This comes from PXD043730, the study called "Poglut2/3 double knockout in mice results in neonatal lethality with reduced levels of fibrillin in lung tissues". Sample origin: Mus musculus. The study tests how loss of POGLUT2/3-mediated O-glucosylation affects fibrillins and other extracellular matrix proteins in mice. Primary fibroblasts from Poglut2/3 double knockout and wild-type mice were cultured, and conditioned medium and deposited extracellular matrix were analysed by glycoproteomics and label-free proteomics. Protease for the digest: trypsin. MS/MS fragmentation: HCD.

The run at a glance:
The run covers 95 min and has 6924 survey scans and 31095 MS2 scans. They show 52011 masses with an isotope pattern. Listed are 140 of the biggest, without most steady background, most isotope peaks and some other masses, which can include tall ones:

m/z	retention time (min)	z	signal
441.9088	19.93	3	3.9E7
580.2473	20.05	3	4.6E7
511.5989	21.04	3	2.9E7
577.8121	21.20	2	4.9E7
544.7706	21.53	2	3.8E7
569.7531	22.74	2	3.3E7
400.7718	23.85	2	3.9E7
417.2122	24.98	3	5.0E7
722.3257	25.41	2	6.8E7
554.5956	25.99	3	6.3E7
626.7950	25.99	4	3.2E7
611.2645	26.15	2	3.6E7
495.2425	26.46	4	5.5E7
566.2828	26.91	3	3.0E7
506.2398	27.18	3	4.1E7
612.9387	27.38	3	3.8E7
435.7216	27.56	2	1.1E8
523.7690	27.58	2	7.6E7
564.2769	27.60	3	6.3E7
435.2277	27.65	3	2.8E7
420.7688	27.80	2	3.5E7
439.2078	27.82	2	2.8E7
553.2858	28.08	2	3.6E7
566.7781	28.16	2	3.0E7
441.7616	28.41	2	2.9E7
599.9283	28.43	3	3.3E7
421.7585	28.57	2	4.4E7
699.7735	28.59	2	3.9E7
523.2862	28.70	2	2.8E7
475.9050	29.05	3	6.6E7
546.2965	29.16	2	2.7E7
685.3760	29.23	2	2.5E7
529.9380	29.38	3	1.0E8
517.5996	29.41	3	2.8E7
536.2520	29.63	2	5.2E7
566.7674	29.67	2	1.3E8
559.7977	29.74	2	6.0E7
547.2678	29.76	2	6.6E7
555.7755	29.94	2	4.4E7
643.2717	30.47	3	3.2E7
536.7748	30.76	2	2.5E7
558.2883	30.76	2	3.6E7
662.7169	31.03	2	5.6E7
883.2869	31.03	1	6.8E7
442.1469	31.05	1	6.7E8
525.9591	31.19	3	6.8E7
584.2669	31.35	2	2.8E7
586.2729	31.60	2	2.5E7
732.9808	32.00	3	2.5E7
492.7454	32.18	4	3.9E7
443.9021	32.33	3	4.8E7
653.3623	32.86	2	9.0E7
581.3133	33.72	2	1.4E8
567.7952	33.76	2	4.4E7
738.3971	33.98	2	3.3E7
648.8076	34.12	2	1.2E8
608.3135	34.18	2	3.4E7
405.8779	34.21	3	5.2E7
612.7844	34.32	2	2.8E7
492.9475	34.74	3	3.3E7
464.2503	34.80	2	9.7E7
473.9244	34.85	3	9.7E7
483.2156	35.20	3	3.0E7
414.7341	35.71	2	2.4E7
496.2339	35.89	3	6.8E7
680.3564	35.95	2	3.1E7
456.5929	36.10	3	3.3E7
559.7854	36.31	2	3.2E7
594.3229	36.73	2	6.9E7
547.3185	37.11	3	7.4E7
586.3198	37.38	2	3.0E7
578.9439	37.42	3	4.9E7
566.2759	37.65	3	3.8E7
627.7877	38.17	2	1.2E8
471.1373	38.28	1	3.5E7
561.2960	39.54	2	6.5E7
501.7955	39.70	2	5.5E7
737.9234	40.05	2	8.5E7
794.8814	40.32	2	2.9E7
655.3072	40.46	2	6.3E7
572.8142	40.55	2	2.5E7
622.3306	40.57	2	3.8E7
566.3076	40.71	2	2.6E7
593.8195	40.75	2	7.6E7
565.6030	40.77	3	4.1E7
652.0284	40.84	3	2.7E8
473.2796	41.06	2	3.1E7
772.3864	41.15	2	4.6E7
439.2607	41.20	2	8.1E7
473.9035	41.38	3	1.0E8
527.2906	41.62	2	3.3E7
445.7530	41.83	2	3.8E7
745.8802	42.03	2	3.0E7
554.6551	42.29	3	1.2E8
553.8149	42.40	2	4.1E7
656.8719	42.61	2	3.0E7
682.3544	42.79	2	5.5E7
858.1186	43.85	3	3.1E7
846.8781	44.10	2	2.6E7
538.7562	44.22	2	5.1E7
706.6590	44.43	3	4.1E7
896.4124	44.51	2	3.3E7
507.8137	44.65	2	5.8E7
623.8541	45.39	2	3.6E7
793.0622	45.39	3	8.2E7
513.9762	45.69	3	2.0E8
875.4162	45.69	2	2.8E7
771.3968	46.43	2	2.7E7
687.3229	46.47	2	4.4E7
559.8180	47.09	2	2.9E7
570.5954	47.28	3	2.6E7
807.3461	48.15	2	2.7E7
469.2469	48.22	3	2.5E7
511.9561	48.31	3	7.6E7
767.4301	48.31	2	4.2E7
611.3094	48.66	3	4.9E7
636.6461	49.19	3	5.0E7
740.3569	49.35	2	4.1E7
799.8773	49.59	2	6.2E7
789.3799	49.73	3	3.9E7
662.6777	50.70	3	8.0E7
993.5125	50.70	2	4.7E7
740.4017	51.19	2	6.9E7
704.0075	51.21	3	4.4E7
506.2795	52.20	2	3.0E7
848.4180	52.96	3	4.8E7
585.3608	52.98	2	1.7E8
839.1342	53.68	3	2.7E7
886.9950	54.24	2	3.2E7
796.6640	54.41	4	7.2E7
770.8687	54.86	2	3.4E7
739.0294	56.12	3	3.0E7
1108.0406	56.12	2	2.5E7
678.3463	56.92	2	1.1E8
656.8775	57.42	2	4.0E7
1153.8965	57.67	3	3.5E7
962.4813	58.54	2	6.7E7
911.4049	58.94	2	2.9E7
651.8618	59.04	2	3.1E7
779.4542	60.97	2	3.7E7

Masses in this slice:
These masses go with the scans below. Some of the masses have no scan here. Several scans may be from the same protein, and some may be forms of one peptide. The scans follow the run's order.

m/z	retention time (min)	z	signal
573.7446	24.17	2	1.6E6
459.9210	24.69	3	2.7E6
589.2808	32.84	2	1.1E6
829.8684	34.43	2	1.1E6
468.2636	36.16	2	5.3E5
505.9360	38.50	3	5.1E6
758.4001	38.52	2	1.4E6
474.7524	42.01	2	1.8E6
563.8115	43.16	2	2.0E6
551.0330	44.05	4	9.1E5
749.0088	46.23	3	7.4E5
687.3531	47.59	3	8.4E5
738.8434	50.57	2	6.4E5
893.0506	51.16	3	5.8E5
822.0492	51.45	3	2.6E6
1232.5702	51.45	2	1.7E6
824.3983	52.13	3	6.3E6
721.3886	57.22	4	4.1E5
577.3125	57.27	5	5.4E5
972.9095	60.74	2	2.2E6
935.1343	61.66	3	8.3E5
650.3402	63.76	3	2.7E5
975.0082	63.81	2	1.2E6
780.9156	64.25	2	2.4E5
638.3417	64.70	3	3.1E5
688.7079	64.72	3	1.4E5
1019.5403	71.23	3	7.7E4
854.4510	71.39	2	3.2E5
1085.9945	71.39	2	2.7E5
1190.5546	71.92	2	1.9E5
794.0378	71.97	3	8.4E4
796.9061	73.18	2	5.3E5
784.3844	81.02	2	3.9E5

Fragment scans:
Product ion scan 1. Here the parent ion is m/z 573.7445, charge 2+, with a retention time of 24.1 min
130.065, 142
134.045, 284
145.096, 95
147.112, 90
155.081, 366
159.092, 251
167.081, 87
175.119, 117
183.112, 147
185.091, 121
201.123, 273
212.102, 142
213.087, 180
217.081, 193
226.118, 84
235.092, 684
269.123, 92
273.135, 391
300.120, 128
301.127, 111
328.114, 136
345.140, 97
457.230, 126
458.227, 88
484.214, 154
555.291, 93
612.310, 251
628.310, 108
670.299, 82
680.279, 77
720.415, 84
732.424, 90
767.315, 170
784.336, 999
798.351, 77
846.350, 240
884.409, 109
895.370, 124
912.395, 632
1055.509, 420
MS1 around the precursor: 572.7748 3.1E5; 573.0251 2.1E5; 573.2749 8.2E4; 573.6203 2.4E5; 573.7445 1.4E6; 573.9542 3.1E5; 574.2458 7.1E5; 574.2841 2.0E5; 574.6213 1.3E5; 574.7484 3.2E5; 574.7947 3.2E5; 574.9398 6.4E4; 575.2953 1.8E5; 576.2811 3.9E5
Identified fragments:
784.336	b6
235.092	y2
912.395	b7
273.135	a2
134.045	y1
159.092	W immonium
846.350	y7
217.081	y2-H2O
213.087	internal DP
767.315	b6-NH3
484.214	internal RDPD
328.114	internal DPD
457.230	b3
895.370	b7-NH3
185.091	internal DP-CO
301.127	b2
345.140	y3-H2O
Candidate: NWRDPDQTD
P(correct): 0.99

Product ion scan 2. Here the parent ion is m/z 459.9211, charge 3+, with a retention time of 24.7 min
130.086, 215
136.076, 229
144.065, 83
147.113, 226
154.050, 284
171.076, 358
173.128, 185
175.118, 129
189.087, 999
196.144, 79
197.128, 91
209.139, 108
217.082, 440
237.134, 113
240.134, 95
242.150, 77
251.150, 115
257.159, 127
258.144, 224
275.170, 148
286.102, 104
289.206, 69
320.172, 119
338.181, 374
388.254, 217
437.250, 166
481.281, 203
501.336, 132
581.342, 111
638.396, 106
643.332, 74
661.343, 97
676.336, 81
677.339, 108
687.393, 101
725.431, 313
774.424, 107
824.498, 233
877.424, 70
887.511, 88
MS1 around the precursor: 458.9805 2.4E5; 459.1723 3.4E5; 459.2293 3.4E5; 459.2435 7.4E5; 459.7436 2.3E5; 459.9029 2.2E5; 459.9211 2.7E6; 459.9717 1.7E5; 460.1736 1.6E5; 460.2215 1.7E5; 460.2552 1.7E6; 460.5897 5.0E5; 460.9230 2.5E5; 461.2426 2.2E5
Identified fragments:
189.087	a2
217.082	b2
338.181	internal SLH
725.431	y6
824.498	y7
147.113	y1
258.144	y2-NH3
388.254	y3
130.086	y1-NH3
481.281	y8(2+)
437.250	internal SLHV
275.170	y2
501.336	y4
257.159	y2-H2O
320.172	internal SLH-H2O
251.150	internal LH
237.134	internal HV
581.342	y10(2+)
209.139	internal HV-CO
638.396	y5
286.102	b3-H2O
242.150	internal LQ
877.424	b8
Candidate: SESLHVSHILQK
P(correct): 0.99

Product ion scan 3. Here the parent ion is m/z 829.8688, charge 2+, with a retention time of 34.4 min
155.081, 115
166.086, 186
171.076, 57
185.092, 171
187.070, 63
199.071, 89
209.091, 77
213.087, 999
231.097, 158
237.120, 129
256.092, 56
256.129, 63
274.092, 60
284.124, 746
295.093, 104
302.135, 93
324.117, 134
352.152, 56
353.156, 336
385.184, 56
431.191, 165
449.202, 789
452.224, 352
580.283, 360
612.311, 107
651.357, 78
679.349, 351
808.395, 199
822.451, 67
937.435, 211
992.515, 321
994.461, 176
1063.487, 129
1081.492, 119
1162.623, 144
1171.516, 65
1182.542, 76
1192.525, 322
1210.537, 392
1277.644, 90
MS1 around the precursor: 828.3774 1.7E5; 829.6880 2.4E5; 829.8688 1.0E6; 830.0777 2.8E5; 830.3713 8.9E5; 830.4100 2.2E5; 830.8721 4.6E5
Identified fragments:
213.087	internal PD
449.202	y4
284.124	internal PDA
1210.537	b11
580.283	b5
452.224	b4
679.349	b6
353.156	b3
1192.525	b11-H2O
937.435	b8
808.395	b7
166.086	y1
994.461	b9
185.092	internal PD-CO
431.191	y4-H2O
1063.487	b10-H2O
237.120	y2
1081.492	b10
199.071	b2-NH3
651.357	a6
1182.542	a11
187.070	internal EG
352.152	y3
Candidate: SQHVQVEEGSEPDAF
P(correct): 0.99

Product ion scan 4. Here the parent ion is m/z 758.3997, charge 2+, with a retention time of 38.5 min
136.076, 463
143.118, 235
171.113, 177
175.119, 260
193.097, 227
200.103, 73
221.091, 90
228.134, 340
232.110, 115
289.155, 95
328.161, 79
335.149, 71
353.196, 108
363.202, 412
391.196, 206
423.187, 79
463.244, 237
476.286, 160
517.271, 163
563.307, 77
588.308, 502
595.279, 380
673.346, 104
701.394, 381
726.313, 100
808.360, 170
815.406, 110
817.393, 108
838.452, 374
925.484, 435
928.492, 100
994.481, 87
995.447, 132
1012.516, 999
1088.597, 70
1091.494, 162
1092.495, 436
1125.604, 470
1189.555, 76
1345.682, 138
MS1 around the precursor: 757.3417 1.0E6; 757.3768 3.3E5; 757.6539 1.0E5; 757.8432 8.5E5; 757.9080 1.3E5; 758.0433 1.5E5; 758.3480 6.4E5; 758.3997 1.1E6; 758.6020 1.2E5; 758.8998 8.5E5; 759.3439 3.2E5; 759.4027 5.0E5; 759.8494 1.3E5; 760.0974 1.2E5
Identified fragments:
1012.516	y9
588.308	y5
1125.604	y10
136.076	Y immonium
925.484	y8
363.202	a4
701.394	y6
838.452	y7
228.134	b3
175.119	y1
463.244	y8(2+)
143.118	a2
193.097	internal GY-CO
391.196	b4
171.113	b2
517.271	y4
1345.682	y12
815.406	b8
673.346	y12(2+)
928.492	b9
221.091	internal GY
563.307	y10(2+)
Candidate: GLGYLSSHIANVER
P(correct): 0.99

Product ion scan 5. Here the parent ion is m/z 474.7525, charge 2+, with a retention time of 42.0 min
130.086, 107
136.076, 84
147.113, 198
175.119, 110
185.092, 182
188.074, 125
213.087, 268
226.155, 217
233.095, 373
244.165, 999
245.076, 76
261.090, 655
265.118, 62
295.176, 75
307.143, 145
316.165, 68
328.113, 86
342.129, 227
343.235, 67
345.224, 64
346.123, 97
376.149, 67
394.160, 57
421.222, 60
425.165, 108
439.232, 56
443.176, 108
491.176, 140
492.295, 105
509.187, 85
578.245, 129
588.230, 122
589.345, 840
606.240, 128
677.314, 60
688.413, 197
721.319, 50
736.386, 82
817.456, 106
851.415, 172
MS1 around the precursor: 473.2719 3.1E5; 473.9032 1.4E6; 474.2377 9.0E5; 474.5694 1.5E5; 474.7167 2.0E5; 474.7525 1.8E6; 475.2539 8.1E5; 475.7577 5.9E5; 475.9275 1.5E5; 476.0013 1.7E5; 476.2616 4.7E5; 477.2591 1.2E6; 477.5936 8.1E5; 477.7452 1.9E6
Identified fragments:
589.345	y5
261.090	b2
233.095	a2
688.413	y6
175.119	y1
817.456	y7
492.295	y4
295.176	y5(2+)
316.165	internal PFA
345.224	y3
Candidate: MEVPFAVR
P(correct): 0.99

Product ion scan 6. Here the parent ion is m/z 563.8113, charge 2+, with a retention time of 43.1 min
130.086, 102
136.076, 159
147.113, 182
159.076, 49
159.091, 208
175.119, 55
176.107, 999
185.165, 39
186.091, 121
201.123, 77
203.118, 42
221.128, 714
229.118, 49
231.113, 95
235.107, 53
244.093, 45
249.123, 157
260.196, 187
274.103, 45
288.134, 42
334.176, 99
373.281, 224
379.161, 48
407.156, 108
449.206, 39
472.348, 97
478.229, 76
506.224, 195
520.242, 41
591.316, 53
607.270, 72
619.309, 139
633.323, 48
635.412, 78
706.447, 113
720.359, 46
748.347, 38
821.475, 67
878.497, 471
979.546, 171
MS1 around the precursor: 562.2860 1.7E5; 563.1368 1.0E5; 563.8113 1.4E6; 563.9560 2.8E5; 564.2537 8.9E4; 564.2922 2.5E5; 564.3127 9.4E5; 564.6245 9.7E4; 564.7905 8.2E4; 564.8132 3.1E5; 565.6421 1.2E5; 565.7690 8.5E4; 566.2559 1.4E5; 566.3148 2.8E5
Identified fragments:
221.128	a2
878.497	y8
373.281	y3
260.196	y2
147.113	y1
979.546	y9
136.076	Y immonium
249.123	b2
706.447	y6
407.156	internal GDAY
130.086	y1-NH3
334.176	internal AYV
472.348	y4
231.113	b2-H2O
635.412	y5
821.475	y7
235.107	internal AY
159.076	internal TG
244.093	internal GDA
274.103	internal TGD
288.134	b3-H2O
449.206	internal DAYV
Candidate: FTGDAYVILK
P(correct): 0.99

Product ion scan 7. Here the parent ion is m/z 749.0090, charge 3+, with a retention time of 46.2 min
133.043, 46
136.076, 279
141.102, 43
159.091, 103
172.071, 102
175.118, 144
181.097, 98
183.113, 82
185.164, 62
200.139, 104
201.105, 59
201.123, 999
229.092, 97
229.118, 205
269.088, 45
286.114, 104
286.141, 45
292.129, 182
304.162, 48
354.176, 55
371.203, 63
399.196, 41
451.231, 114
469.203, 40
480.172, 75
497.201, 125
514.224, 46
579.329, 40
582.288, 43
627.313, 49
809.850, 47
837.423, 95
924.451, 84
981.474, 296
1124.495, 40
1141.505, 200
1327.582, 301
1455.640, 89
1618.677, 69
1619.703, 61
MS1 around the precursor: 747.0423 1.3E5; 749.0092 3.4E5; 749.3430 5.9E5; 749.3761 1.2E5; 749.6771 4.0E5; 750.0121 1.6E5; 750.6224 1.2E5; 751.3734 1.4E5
Identified fragments:
201.123	a2
1327.582	y11
981.474	y9
136.076	Y immonium
229.118	b2
1141.505	y10
292.129	internal YQ
175.118	y1
497.201	b5-NH3
451.231	y3
286.114	internal GNN
159.091	W immonium
172.071	internal GN
229.092	internal NN
837.423	y7
1455.640	y12
924.451	y8
627.313	b6
304.162	y2
809.850	y13(2+)
514.224	b5
133.043	C(cam) immonium
286.141	b3
399.196	internal LGNN
579.329	y4
Candidate: DLGNNIYQWC[Carbamidomethyl]GSGSNKFER
P(correct): 0.99

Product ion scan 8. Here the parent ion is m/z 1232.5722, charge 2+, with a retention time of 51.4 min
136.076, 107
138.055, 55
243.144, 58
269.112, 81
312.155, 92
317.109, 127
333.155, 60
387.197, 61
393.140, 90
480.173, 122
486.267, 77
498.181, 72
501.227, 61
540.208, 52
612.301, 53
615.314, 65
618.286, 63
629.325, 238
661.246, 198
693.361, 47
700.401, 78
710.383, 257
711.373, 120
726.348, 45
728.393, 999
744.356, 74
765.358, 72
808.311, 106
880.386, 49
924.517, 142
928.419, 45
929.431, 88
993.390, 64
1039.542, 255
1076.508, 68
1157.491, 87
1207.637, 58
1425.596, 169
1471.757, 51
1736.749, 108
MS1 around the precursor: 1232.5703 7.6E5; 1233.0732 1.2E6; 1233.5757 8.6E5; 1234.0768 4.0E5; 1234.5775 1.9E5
Identified fragments:
728.393	b7
710.383	b7-H2O
1039.542	b10
629.325	b6
661.246	y6
1425.596	y13
924.517	b9
317.109	internal GGDS
480.173	y5-H2O
711.373	b7-NH3
1736.749	y16
136.076	Y immonium
808.311	y7
312.155	internal PVD
393.140	internal YGGD
269.112	y2
700.401	a7
498.181	y5
993.390	y9
618.286	internal PATYGQ
501.227	b5
387.197	internal GSNK
333.155	internal GQF
243.144	internal NK
1207.637	b12
612.301	b6-NH3
1471.757	b14
Candidate: IEGSNKVPVDPATYGQFYGGDSY
P(correct): 0.99

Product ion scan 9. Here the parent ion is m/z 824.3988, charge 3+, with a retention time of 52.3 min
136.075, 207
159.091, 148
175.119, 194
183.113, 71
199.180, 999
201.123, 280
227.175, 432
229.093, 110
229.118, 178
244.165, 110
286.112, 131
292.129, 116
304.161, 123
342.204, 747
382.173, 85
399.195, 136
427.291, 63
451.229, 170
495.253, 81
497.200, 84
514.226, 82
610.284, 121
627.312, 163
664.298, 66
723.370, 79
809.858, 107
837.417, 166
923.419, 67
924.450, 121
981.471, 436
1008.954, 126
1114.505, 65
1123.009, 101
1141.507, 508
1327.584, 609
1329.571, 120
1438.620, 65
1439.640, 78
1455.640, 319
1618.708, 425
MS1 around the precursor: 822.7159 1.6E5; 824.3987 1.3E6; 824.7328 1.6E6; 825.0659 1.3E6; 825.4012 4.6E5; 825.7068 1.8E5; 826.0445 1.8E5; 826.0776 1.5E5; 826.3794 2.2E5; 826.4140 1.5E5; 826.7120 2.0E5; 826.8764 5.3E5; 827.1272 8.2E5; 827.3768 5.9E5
Relative to scan 7, this peptide measures about 226.17 Da heavier. The peaks in common include that scan's y3, y7, y8, y9, y10, y11, y12 and y13(2+).
Identified fragments:
199.180	a2
342.204	b3
1327.584	y11
1141.507	y10
981.471	y9
227.175	b2
1618.708	y13
1455.640	y12
201.123	internal LD-CO
136.075	Y immonium
175.119	y1
229.118	internal LD
451.229	y3
837.417	y7
159.091	W immonium
399.195	internal LGNN
286.112	internal GNN
1008.954	y17(2+)
304.161	y2
924.450	y8
292.129	internal YQ
229.093	internal NN
809.858	y13(2+)
1123.009	y19(2+)
723.370	b7-NH3
923.419	y15(2+)
664.298	y11(2+)
1114.505	y19-NH3(2+)
1438.620	y12-NH3
Candidate: ILDLGNNIYQWC[Carbamidomethyl]GSGSNKFER
P(correct): 0.99

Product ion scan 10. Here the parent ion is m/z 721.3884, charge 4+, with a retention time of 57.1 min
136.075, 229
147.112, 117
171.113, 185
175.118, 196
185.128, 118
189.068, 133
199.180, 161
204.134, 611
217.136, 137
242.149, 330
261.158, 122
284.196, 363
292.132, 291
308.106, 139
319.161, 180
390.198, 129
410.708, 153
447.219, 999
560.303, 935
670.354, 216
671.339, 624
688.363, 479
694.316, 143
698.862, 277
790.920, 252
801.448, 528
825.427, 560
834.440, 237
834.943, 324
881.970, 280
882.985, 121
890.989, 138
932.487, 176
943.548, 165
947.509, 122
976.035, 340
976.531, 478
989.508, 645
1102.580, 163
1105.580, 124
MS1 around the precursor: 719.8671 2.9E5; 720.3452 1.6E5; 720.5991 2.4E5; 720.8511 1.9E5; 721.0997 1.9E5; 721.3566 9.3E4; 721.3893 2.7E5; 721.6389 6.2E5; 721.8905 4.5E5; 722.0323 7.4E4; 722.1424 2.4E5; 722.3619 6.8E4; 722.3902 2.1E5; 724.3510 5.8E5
Identified fragments:
447.219	y5
560.303	y6
989.508	y10
671.339	y7-NH3
204.134	y2
825.427	b16-H2O(2+)
801.448	y8
688.363	y7
976.531	b19(2+) isotope
284.196	internal ILG
976.035	b19(2+)
242.149	internal LQ
834.943	b16(2+) isotope
881.970	b17-H2O(2+)
698.862	b13(2+)
790.920	b15(2+)
834.440	b16(2+)
670.354	b12(2+)
171.113	internal GI
319.161	y3
932.487	y9
1102.580	y11
410.708	b7(2+)
890.989	b17(2+)
189.068	internal GM
390.198	y4
1105.580	b10
947.509	b18(2+)
185.128	internal IA
147.112	y1
Candidate: SRPHENVVVSPHGIASILGMLQLGADGK
P(correct): 0.99

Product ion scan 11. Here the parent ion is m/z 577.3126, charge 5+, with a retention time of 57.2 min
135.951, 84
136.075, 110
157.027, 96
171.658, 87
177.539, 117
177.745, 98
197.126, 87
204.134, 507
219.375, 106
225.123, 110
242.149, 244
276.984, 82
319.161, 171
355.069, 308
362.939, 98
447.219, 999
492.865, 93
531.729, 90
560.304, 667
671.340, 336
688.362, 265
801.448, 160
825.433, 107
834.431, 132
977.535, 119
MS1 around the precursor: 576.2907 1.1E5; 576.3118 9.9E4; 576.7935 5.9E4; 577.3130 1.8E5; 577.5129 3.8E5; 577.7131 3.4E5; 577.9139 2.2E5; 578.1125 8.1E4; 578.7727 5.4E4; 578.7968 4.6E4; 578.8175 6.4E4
The same neutral mass as scan 10, in a different charge state and at about the same time. Shared peaks include that scan's b16(2+), y2, y3, y5, y6, y7 and y8.
Identified fragments:
447.219	y5
560.304	y6
204.134	y2
671.340	y7-NH3
688.362	y7
242.149	internal LQ
319.161	y3
801.448	y8
834.431	b16(2+)
825.433	b16-H2O(2+)
Candidate: SRPHENVVVSPHGIASILGMLQLGADGK
P(correct): 0.90

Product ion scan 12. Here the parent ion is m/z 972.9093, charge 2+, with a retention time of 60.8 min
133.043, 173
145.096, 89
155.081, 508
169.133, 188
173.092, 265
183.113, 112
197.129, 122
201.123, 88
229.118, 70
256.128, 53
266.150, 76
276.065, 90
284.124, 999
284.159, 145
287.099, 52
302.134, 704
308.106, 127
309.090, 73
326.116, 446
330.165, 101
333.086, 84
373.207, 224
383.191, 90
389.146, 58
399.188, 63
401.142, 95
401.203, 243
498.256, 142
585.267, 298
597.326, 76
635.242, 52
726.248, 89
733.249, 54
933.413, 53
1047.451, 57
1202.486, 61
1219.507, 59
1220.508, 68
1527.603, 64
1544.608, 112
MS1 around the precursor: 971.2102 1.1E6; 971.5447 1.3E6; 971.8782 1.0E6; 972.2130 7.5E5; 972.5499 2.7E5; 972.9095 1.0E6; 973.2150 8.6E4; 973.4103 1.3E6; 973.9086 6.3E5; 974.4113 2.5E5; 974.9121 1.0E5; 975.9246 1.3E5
Identified fragments:
284.124	b3-H2O
302.134	b3
155.081	b2-H2O
326.116	y2
585.267	internal PVSWD
173.092	b2
401.203	b4
373.207	a4
169.133	internal VP-CO
133.043	C(cam) immonium
284.159	internal PVS
498.256	b5
308.106	y2-H2O
197.129	internal VP
1544.608	y13
330.165	internal TEV
401.142	internal NNGD
276.065	internal DC[Carbamidomethyl]
383.191	b4-H2O
726.248	y6
145.096	a2
201.123	internal EV-CO
333.086	internal GDC[Carbamidomethyl]
597.326	b6
266.150	internal PVS-H2O
229.118	internal EV
389.146	internal SWD
287.099	internal NGD
Candidate: ATEVPVSWDSFNNGDC[Carbamidomethyl]F
P(correct): 0.90

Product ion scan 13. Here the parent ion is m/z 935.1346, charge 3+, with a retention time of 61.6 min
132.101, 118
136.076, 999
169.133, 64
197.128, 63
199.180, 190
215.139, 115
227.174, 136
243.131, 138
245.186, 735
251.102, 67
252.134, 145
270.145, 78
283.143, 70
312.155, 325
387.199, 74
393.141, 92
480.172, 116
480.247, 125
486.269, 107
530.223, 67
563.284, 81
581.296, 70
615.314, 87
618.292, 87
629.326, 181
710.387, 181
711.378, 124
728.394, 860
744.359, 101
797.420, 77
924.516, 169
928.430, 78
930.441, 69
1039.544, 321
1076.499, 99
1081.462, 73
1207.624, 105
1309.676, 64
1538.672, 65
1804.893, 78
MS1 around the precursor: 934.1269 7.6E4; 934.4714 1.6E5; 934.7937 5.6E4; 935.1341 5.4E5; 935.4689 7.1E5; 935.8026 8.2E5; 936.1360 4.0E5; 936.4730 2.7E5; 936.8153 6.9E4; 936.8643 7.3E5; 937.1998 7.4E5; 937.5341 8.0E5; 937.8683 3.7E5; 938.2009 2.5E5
Compared with scan 8, this peptide measures about 339.25 Da heavier. Shared peaks include scan 8's b6, b7, b9, b10 and b12.
Identified fragments:
136.076	Y immonium
728.394	b7
245.186	y2
312.155	internal PVD
1039.544	b10
629.326	b6
710.387	b7-H2O
924.516	b9
252.134	internal PAT-H2O
243.131	b2
227.174	y2-H2O
480.247	internal PVDPA
132.101	y1
215.139	a2
1207.624	b12
393.141	internal YGGD
618.292	internal PATYGQ
270.145	internal PAT
387.199	internal GSNK
581.296	internal PVDPAT
251.102	internal SY
169.133	internal VP-CO
197.128	internal VP
Candidate: IEGSNKVPVDPATYGQFYGGDSYIIL
P(correct): 0.90

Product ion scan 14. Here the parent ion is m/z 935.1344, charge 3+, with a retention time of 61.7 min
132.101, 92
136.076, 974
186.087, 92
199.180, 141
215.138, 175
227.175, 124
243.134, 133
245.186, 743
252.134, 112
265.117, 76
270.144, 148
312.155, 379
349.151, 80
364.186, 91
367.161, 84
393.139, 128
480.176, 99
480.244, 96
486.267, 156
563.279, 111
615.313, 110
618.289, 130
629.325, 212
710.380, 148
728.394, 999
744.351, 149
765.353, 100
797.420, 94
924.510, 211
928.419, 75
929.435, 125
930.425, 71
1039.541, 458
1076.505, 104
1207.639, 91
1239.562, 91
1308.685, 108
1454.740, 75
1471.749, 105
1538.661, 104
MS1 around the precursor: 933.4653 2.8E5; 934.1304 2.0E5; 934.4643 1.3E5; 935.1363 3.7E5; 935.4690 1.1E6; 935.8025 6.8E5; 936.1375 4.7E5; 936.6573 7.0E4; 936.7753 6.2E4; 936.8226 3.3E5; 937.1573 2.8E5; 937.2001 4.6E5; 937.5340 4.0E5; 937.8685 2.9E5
The same precursor as scan 13 and at about the same time. Recurring here: scan 13's b2, b6, b7, b9, b10, b12, y1 and y2.
Identified fragments:
728.394	b7
136.076	Y immonium
245.186	y2
1039.541	b10
312.155	internal PVD
629.325	b6
924.510	b9
215.138	a2
270.144	internal PAT
710.380	b7-H2O
243.134	b2
618.289	internal PATYGQ
393.139	internal YGGD
227.175	y2-H2O
252.134	internal PAT-H2O
1308.685	b13
1471.749	b14
480.244	internal PVDPA
186.087	internal GQ
132.101	y1
364.186	internal SYI
1207.639	b12
349.151	internal YGQ
265.117	internal TY
1454.740	b14-NH3
Candidate: IEGSNKVPVDPATYGQFYGGDSYIIL
P(correct): 0.90

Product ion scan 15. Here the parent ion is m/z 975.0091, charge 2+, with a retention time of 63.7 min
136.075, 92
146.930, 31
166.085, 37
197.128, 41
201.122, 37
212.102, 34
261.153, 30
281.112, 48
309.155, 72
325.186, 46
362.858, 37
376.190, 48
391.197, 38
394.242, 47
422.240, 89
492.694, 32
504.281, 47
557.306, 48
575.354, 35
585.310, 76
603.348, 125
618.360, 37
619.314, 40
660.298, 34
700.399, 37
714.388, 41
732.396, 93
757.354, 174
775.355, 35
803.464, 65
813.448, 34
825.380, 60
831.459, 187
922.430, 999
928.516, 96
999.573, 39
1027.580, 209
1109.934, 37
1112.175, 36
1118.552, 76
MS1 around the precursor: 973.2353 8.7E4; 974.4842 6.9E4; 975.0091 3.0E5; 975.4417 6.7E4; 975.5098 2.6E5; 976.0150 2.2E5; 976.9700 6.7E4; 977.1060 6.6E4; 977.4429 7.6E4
Identified fragments:
922.430	y8
1027.580	b9
831.459	b7
928.516	b8
732.396	b6
136.075	Y immonium
422.240	internal PPNL
1118.552	y10
309.155	internal PPN
803.464	a7
825.380	y7
376.190	internal FDL
281.112	y2
504.281	b4
325.186	internal PNL
197.128	internal VP
714.388	b6-H2O
619.314	b5
391.197	internal KFD
166.085	y1
618.360	internal PVPPNL
201.122	a2
813.448	b7-H2O
212.102	internal PN
660.298	internal PNLYGD
Candidate: VEKFDLVPVPPNLYGDF
P(correct): 0.99

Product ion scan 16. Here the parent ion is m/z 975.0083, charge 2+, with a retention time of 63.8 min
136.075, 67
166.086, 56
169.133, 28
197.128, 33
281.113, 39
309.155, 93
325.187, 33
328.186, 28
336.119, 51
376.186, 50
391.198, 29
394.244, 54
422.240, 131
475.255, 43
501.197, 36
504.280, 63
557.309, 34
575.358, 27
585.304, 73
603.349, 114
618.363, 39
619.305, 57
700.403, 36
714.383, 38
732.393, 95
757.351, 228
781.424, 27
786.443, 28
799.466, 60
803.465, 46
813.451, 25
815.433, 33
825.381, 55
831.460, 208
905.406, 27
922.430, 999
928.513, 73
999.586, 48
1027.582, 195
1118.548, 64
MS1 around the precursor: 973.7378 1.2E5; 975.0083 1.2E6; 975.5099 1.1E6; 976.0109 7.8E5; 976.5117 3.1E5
The same precursor as scan 15 and at about the same time. Shared peaks include that scan's b7, b8, b9, y1, y2, y7, y8 and y10.
Identified fragments:
922.430	y8
831.460	b7
1027.582	b9
422.240	internal PPNL
732.393	b6
309.155	internal PPN
585.304	internal PPNLY
928.513	b8
136.075	Y immonium
1118.548	y10
504.280	b4
619.305	b5
166.086	y1
825.381	y7
336.119	internal YGD
376.186	internal FDL
999.586	a9
803.465	a7
475.255	internal FDLV
618.363	internal PVPPNL
281.113	y2
714.383	b6-H2O
501.197	y4
197.128	internal VP
325.187	internal PNL
391.198	internal KFD
328.186	internal DLV
169.133	internal VP-CO
905.406	y8-NH3
813.451	b7-H2O
Candidate: VEKFDLVPVPPNLYGDF
P(correct): 0.99

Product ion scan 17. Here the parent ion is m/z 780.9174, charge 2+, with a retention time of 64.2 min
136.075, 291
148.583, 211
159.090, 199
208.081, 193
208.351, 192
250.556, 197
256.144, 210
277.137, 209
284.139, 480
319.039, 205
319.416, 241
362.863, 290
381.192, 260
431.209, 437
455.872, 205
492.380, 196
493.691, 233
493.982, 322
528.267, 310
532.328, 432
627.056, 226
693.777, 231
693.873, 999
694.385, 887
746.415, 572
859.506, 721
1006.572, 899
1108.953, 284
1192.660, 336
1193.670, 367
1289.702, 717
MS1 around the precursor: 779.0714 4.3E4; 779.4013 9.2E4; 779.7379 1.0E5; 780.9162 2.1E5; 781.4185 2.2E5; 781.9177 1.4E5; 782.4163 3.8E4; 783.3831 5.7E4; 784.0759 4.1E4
Identified fragments:
693.873	y11(2+)
1006.572	y8
859.506	y7
1289.702	y10
746.415	y6
284.139	internal PW
431.209	internal PWF
532.328	y4
1193.670	y9 isotope
1192.660	y9
381.192	internal PPW
256.144	internal PW-CO
159.090	W immonium
Candidate: SSPPWFIVDRPFL
P(correct): 0.99

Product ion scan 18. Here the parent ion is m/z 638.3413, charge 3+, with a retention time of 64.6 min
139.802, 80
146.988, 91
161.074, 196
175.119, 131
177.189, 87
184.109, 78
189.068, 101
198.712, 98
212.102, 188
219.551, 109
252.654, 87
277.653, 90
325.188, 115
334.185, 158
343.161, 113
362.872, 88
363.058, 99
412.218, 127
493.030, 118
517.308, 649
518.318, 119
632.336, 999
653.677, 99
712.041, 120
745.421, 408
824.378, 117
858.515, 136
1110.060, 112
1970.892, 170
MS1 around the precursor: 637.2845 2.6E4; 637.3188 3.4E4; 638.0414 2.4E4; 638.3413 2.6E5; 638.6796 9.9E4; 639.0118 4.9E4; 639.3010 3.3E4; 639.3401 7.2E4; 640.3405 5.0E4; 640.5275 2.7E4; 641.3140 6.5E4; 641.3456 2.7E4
Identified fragments:
632.336	y6
517.308	y5
745.421	y7
161.074	a2
212.102	internal PN
858.515	y8
175.119	y1
412.218	internal LSPN
325.188	internal PNL
343.161	internal IDN
189.068	b2
184.109	internal PN-CO
Candidate: GMIDNLLSPNLIDGALTR
P(correct): 0.90

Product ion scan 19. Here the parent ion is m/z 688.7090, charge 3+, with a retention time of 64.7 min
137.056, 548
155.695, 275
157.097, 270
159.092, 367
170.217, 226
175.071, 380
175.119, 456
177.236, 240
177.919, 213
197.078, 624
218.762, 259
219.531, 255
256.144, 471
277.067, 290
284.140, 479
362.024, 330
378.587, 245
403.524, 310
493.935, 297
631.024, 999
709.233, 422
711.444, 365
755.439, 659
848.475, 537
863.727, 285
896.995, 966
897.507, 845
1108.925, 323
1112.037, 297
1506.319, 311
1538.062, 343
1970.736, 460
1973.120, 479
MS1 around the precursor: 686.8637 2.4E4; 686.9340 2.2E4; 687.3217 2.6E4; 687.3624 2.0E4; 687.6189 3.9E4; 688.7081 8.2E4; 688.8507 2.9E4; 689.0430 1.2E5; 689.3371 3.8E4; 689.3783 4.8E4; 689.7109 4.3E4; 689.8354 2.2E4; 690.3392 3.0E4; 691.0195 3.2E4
Identified fragments:
896.995	y14(2+)
755.439	y12(2+)
848.475	y13(2+)
175.119	y1
175.071	b2
159.092	W immonium
Candidate: SSPPWFIVDRPFLFSIR
P(correct): 0.90

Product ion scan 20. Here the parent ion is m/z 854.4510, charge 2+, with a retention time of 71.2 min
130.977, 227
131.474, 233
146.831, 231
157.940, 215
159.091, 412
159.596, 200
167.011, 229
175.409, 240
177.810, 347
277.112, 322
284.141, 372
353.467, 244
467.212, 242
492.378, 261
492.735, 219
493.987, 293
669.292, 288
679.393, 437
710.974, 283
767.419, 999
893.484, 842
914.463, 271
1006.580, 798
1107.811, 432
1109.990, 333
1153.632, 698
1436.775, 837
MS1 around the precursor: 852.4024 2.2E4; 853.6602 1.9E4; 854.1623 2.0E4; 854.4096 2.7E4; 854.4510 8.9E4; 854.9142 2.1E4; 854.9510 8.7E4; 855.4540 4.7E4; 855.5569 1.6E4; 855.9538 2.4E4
Compared with scan 17, this peptide measures about 147.07 Da heavier. Moved by the same mass: scan 17's y4 to 679.393 (y5 here), y6 to 893.484 (y7 here), y7 to 1006.580 (y8 here), y8 to 1153.632 (y9 here), y10 to 1436.775 (y11 here).
Identified fragments:
767.419	y12(2+)
893.484	y7
1436.775	y11
1006.580	y8
1153.632	y9
679.393	y5
159.091	W immonium
284.141	internal PW
914.463	b8
Candidate: SSPPWFIVDRPFLF
P(correct): 0.99

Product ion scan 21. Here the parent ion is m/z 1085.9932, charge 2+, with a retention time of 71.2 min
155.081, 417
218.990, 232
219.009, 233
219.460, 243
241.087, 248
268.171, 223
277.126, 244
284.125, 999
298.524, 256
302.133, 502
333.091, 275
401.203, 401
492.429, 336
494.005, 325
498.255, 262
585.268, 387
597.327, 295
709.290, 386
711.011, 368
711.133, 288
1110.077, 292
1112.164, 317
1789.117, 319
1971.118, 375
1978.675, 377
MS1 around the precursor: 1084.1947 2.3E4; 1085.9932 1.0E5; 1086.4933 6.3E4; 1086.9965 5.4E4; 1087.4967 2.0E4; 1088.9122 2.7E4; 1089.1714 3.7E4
Against scan 12, this peptide measures about 226.17 Da heavier. The peaks in common include scan 12's b3, b4, b5 and b6.
Identified fragments:
284.125	b3-H2O
302.133	b3
155.081	b2-H2O
401.203	b4
585.268	internal PVSWD
597.327	b6
498.255	b5
Candidate: ATEVPVSWDSFNNGDC[Carbamidomethyl]FIL
P(correct): 0.60

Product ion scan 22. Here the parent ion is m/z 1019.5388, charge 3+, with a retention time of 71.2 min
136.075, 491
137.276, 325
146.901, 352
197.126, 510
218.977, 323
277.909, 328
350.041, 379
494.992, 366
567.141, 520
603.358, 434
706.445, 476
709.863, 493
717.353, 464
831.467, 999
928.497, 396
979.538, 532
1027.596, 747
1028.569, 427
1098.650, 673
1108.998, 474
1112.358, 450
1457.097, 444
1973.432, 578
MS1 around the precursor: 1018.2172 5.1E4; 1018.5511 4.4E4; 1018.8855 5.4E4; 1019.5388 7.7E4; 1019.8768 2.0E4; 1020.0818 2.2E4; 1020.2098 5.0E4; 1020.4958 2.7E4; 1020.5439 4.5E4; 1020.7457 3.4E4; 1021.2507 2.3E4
Against scan 15, this peptide measures about 1107.59 Da heavier. Shared peaks include that scan's b7, b8 and b9.
Identified fragments:
831.467	b7
1027.596	b9
979.538	y9
136.075	Y immonium
706.445	y6
928.497	b8
Candidate: VEKFDLVPVPPNLYGDFFTGDAYVILK
P(correct): 0.60

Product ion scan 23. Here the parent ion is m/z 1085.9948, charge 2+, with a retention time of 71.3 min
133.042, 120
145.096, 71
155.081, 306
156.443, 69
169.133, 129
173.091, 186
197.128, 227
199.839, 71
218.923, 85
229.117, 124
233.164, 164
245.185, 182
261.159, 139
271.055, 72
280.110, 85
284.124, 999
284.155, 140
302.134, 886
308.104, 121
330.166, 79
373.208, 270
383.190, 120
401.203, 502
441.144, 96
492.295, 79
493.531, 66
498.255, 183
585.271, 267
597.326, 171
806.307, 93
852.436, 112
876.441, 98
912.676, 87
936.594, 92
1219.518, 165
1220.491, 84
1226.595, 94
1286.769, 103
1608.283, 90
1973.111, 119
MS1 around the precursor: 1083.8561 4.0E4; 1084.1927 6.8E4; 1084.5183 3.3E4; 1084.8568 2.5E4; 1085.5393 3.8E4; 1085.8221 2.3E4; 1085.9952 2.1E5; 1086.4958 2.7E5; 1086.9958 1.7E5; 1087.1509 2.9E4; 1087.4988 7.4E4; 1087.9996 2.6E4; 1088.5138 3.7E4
Relative to scan 12, the neutral mass is about 226.17 Da heavier. Recurring here: scan 12's b2, b3, b4, b5 and b6.
Identified fragments:
284.124	b3-H2O
302.134	b3
401.203	b4
155.081	b2-H2O
373.208	a4
197.128	internal VP
173.091	b2
498.255	b5
245.185	y2
597.326	b6
233.164	internal FI-CO
261.159	internal FI
169.133	internal VP-CO
229.117	internal EV
308.104	internal C[Carbamidomethyl]F
383.190	b4-H2O
133.042	C(cam) immonium
280.110	internal C[Carbamidomethyl]F-CO
330.166	internal TEV
145.096	a2
Candidate: ATEVPVSWDSFNNGDC[Carbamidomethyl]FIL
P(correct): 0.90

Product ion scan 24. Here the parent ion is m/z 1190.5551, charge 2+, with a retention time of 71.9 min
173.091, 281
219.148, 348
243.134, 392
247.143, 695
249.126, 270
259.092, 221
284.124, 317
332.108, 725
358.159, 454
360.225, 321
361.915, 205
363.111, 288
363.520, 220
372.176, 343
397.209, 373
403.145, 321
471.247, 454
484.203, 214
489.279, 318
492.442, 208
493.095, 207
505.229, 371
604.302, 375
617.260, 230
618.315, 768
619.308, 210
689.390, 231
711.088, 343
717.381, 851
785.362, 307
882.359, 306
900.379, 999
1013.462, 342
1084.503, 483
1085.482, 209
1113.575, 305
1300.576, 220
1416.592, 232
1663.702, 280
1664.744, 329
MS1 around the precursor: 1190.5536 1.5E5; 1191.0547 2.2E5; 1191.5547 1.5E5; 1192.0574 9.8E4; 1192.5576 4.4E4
Identified fragments:
717.381	b6
618.315	b5
332.108	internal TDD
247.143	b2
471.247	internal VIEE
358.159	internal EEV
397.209	internal PGEL
219.148	a2
372.176	internal IEE
360.225	b3
403.145	internal ATDD
489.279	b4
284.124	internal PGE
1113.575	b10
1663.702	y15
249.126	y2
689.390	a6
Candidate: FVIEEVPGELMQEDLATDDVM
P(correct): 0.90

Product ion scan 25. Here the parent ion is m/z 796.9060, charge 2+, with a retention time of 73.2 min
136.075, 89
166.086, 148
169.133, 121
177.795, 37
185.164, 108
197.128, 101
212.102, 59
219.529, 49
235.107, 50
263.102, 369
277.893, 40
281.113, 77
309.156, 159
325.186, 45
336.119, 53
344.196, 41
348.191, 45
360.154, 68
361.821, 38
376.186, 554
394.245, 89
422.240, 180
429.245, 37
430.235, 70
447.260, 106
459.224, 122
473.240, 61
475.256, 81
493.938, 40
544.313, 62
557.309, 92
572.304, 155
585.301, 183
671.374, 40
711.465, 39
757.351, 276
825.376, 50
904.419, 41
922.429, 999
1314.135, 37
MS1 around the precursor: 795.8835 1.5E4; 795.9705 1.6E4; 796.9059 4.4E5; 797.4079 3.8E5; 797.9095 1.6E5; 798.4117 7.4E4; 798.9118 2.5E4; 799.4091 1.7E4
Compared with scan 16, the neutral mass is about 356.20 Da lighter. The peaks in common include that scan's y1, y2, y7 and y8. Moved by the same mass: that scan's b5 to 263.102 (b2 here), b6 to 376.186 (b3 here), b7 to 475.256 (b4 here), b8 to 572.304 (b5 here), b9 to 671.374 (b6 here).
Identified fragments:
922.429	y8
376.186	b3
263.102	b2
585.301	internal PPNLY
422.240	internal PPNL
309.156	internal PPN
572.304	b5
166.086	y1
169.133	internal VP-CO
447.260	a4
197.128	internal VP
136.075	Y immonium
475.256	b4
281.113	y2
544.313	a5
212.102	internal PN
336.119	internal YGD
825.376	y7
235.107	a2
325.186	internal PNL
348.191	a3
904.419	y8-H2O
671.374	b6
Candidate: FDLVPVPPNLYGDF
P(correct): 0.99

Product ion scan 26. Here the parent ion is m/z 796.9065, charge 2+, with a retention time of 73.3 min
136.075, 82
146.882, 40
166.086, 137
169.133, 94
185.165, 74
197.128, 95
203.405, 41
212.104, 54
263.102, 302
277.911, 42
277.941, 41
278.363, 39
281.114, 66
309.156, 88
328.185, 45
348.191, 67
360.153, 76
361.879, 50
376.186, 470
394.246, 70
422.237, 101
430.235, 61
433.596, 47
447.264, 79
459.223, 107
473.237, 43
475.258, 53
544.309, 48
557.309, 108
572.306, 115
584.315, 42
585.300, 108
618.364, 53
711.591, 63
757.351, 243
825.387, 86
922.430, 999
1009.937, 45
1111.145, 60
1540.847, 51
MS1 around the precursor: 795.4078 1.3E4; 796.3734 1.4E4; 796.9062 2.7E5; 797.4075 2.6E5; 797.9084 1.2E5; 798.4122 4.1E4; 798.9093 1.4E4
The same precursor as scan 25 and at about the same time. Recurring here: that scan's b2, b3, b4, b5, y1, y2, y7 and y8.
Identified fragments:
922.430	y8
376.186	b3
263.102	b2
166.086	y1
572.306	b5
585.300	internal PPNLY
422.237	internal PPNL
197.128	internal VP
169.133	internal VP-CO
309.156	internal PPN
825.387	y7
136.075	Y immonium
348.191	a3
281.114	y2
212.104	internal PN
618.364	internal PVPPNL
475.258	b4
544.309	a5
328.185	internal DLV
Candidate: FDLVPVPPNLYGDF
P(correct): 0.99

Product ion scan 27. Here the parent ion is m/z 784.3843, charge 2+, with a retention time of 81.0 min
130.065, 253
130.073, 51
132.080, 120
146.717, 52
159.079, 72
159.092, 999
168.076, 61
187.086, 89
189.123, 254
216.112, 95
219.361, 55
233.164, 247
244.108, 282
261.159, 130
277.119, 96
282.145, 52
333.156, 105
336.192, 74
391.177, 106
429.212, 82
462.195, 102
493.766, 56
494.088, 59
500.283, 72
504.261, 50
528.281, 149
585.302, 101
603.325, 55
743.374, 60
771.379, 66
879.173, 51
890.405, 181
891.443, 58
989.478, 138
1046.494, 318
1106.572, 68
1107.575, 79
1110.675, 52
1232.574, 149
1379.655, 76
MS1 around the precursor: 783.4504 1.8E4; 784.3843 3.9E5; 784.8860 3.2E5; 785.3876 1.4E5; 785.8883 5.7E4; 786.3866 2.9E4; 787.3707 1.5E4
Identified fragments:
159.092	W immonium
1046.494	b10
244.108	internal GW
189.123	y2
233.164	internal FL-CO
890.405	b8
1232.574	b11
528.281	internal PPSFV
989.478	b9
261.159	internal FL
391.177	internal GWF
333.156	b3
462.195	b4
585.302	internal PPSFVG
277.119	internal FE
216.112	internal GW-CO
429.212	internal PPSF
1107.575	y10 isotope
1379.655	b12
336.192	y3
1106.572	y10
168.076	b2-H2O
282.145	internal PPS
504.261	y4-H2O
Candidate: QGFEPPSFVGWFLG
P(correct): 0.98

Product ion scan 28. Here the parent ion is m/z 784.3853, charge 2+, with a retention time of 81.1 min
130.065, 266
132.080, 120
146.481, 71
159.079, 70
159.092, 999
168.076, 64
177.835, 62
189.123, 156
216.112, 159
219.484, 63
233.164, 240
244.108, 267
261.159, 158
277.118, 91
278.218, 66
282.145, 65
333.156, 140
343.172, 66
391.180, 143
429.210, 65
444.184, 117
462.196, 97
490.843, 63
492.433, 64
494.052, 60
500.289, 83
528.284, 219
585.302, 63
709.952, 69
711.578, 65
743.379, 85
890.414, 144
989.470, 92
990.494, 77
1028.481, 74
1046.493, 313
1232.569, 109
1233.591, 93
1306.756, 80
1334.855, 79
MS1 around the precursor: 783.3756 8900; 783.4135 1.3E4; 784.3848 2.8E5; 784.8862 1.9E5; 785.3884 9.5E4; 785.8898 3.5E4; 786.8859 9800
The same precursor as scan 27 and at about the same time. Recurring here: that scan's b3, b4, b8, b9, b10, b11 and y2.
Identified fragments:
159.092	W immonium
1046.493	b10
244.108	internal GW
233.164	internal FL-CO
528.284	internal PPSFV
216.112	internal GW-CO
261.159	internal FL
189.123	y2
890.414	b8
333.156	b3
444.184	b4-H2O
1232.569	b11
462.196	b4
989.470	b9
277.118	internal FE
1028.481	b10-H2O
282.145	internal PPS
429.210	internal PPSF
168.076	b2-H2O
585.302	internal PPSFVG
Candidate: QGFEPPSFVGWFLG
P(correct): 0.99

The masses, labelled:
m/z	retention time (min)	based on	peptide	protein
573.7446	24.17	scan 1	NWRDPDQTD	Gsn
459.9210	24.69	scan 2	SESLHVSHILQK	Serpine2
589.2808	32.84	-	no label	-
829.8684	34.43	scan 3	SQHVQVEEGSEPDAF	Gsn
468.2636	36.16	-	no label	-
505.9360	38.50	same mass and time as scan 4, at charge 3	GLGYLSSHIANVER	Gsn
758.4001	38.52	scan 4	GLGYLSSHIANVER	Gsn
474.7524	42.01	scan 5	MEVPFAVR	Serpine2
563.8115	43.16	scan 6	FTGDAYVILK	Gsn
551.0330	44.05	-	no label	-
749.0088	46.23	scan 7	DLGNNIYQWC[Carbamidomethyl]GSGSNKFER	Gsn
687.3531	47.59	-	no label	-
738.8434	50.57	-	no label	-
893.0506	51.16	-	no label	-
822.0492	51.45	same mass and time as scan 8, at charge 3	IEGSNKVPVDPATYGQFYGGDSY	Gsn
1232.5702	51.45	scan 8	IEGSNKVPVDPATYGQFYGGDSY	Gsn
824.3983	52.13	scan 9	ILDLGNNIYQWC[Carbamidomethyl]GSGSNKFER	Gsn
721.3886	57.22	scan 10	SRPHENVVVSPHGIASILGMLQLGADGK	Serpine2
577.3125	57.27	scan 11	SRPHENVVVSPHGIASILGMLQLGADGK	Serpine2
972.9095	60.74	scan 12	ATEVPVSWDSFNNGDC[Carbamidomethyl]F	Gsn
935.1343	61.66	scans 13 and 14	IEGSNKVPVDPATYGQFYGGDSYIIL	Gsn
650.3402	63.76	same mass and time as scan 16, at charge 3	VEKFDLVPVPPNLYGDF	Gsn
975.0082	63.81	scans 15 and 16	VEKFDLVPVPPNLYGDF	Gsn
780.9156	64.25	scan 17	SSPPWFIVDRPFL	Serpine2
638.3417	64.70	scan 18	GMIDNLLSPNLIDGALTR	Serpine2
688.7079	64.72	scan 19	SSPPWFIVDRPFLFSIR	Serpine2
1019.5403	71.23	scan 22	VEKFDLVPVPPNLYGDFFTGDAYVILK (uncertain)	Gsn, if the peptide is right
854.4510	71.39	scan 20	SSPPWFIVDRPFLF	Serpine2
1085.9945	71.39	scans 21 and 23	ATEVPVSWDSFNNGDC[Carbamidomethyl]FIL	Gsn
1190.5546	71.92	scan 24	FVIEEVPGELMQEDLATDDVM	Gsn
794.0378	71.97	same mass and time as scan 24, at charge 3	FVIEEVPGELMQEDLATDDVM	Gsn
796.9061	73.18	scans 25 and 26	FDLVPVPPNLYGDF	Gsn
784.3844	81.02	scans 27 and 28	QGFEPPSFVGWFLG	Gsn

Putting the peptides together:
- Scans 1, 3, 4, 6, 7, 8, 9, 12, 13, 14, 15, 16, 23, 24, 25, 26, 27 and 28: 14 peptides of Gelsolin (Gsn, P13020). These scans cover residues 71-97, 198-235, 393-401, 404-417, 450-475, 625-639, 677-697 and 747-760 of its 780 residues. Scans 21 and 22 may belong here too.
- Scans 2, 5, 10, 11, 17, 18, 19 and 20: 7 peptides of Glia-derived nexin (Serpine2, Q07235). These scans cover residues 45-72, 122-129, 163-180, 330-341 and 365-381 of its 397 residues.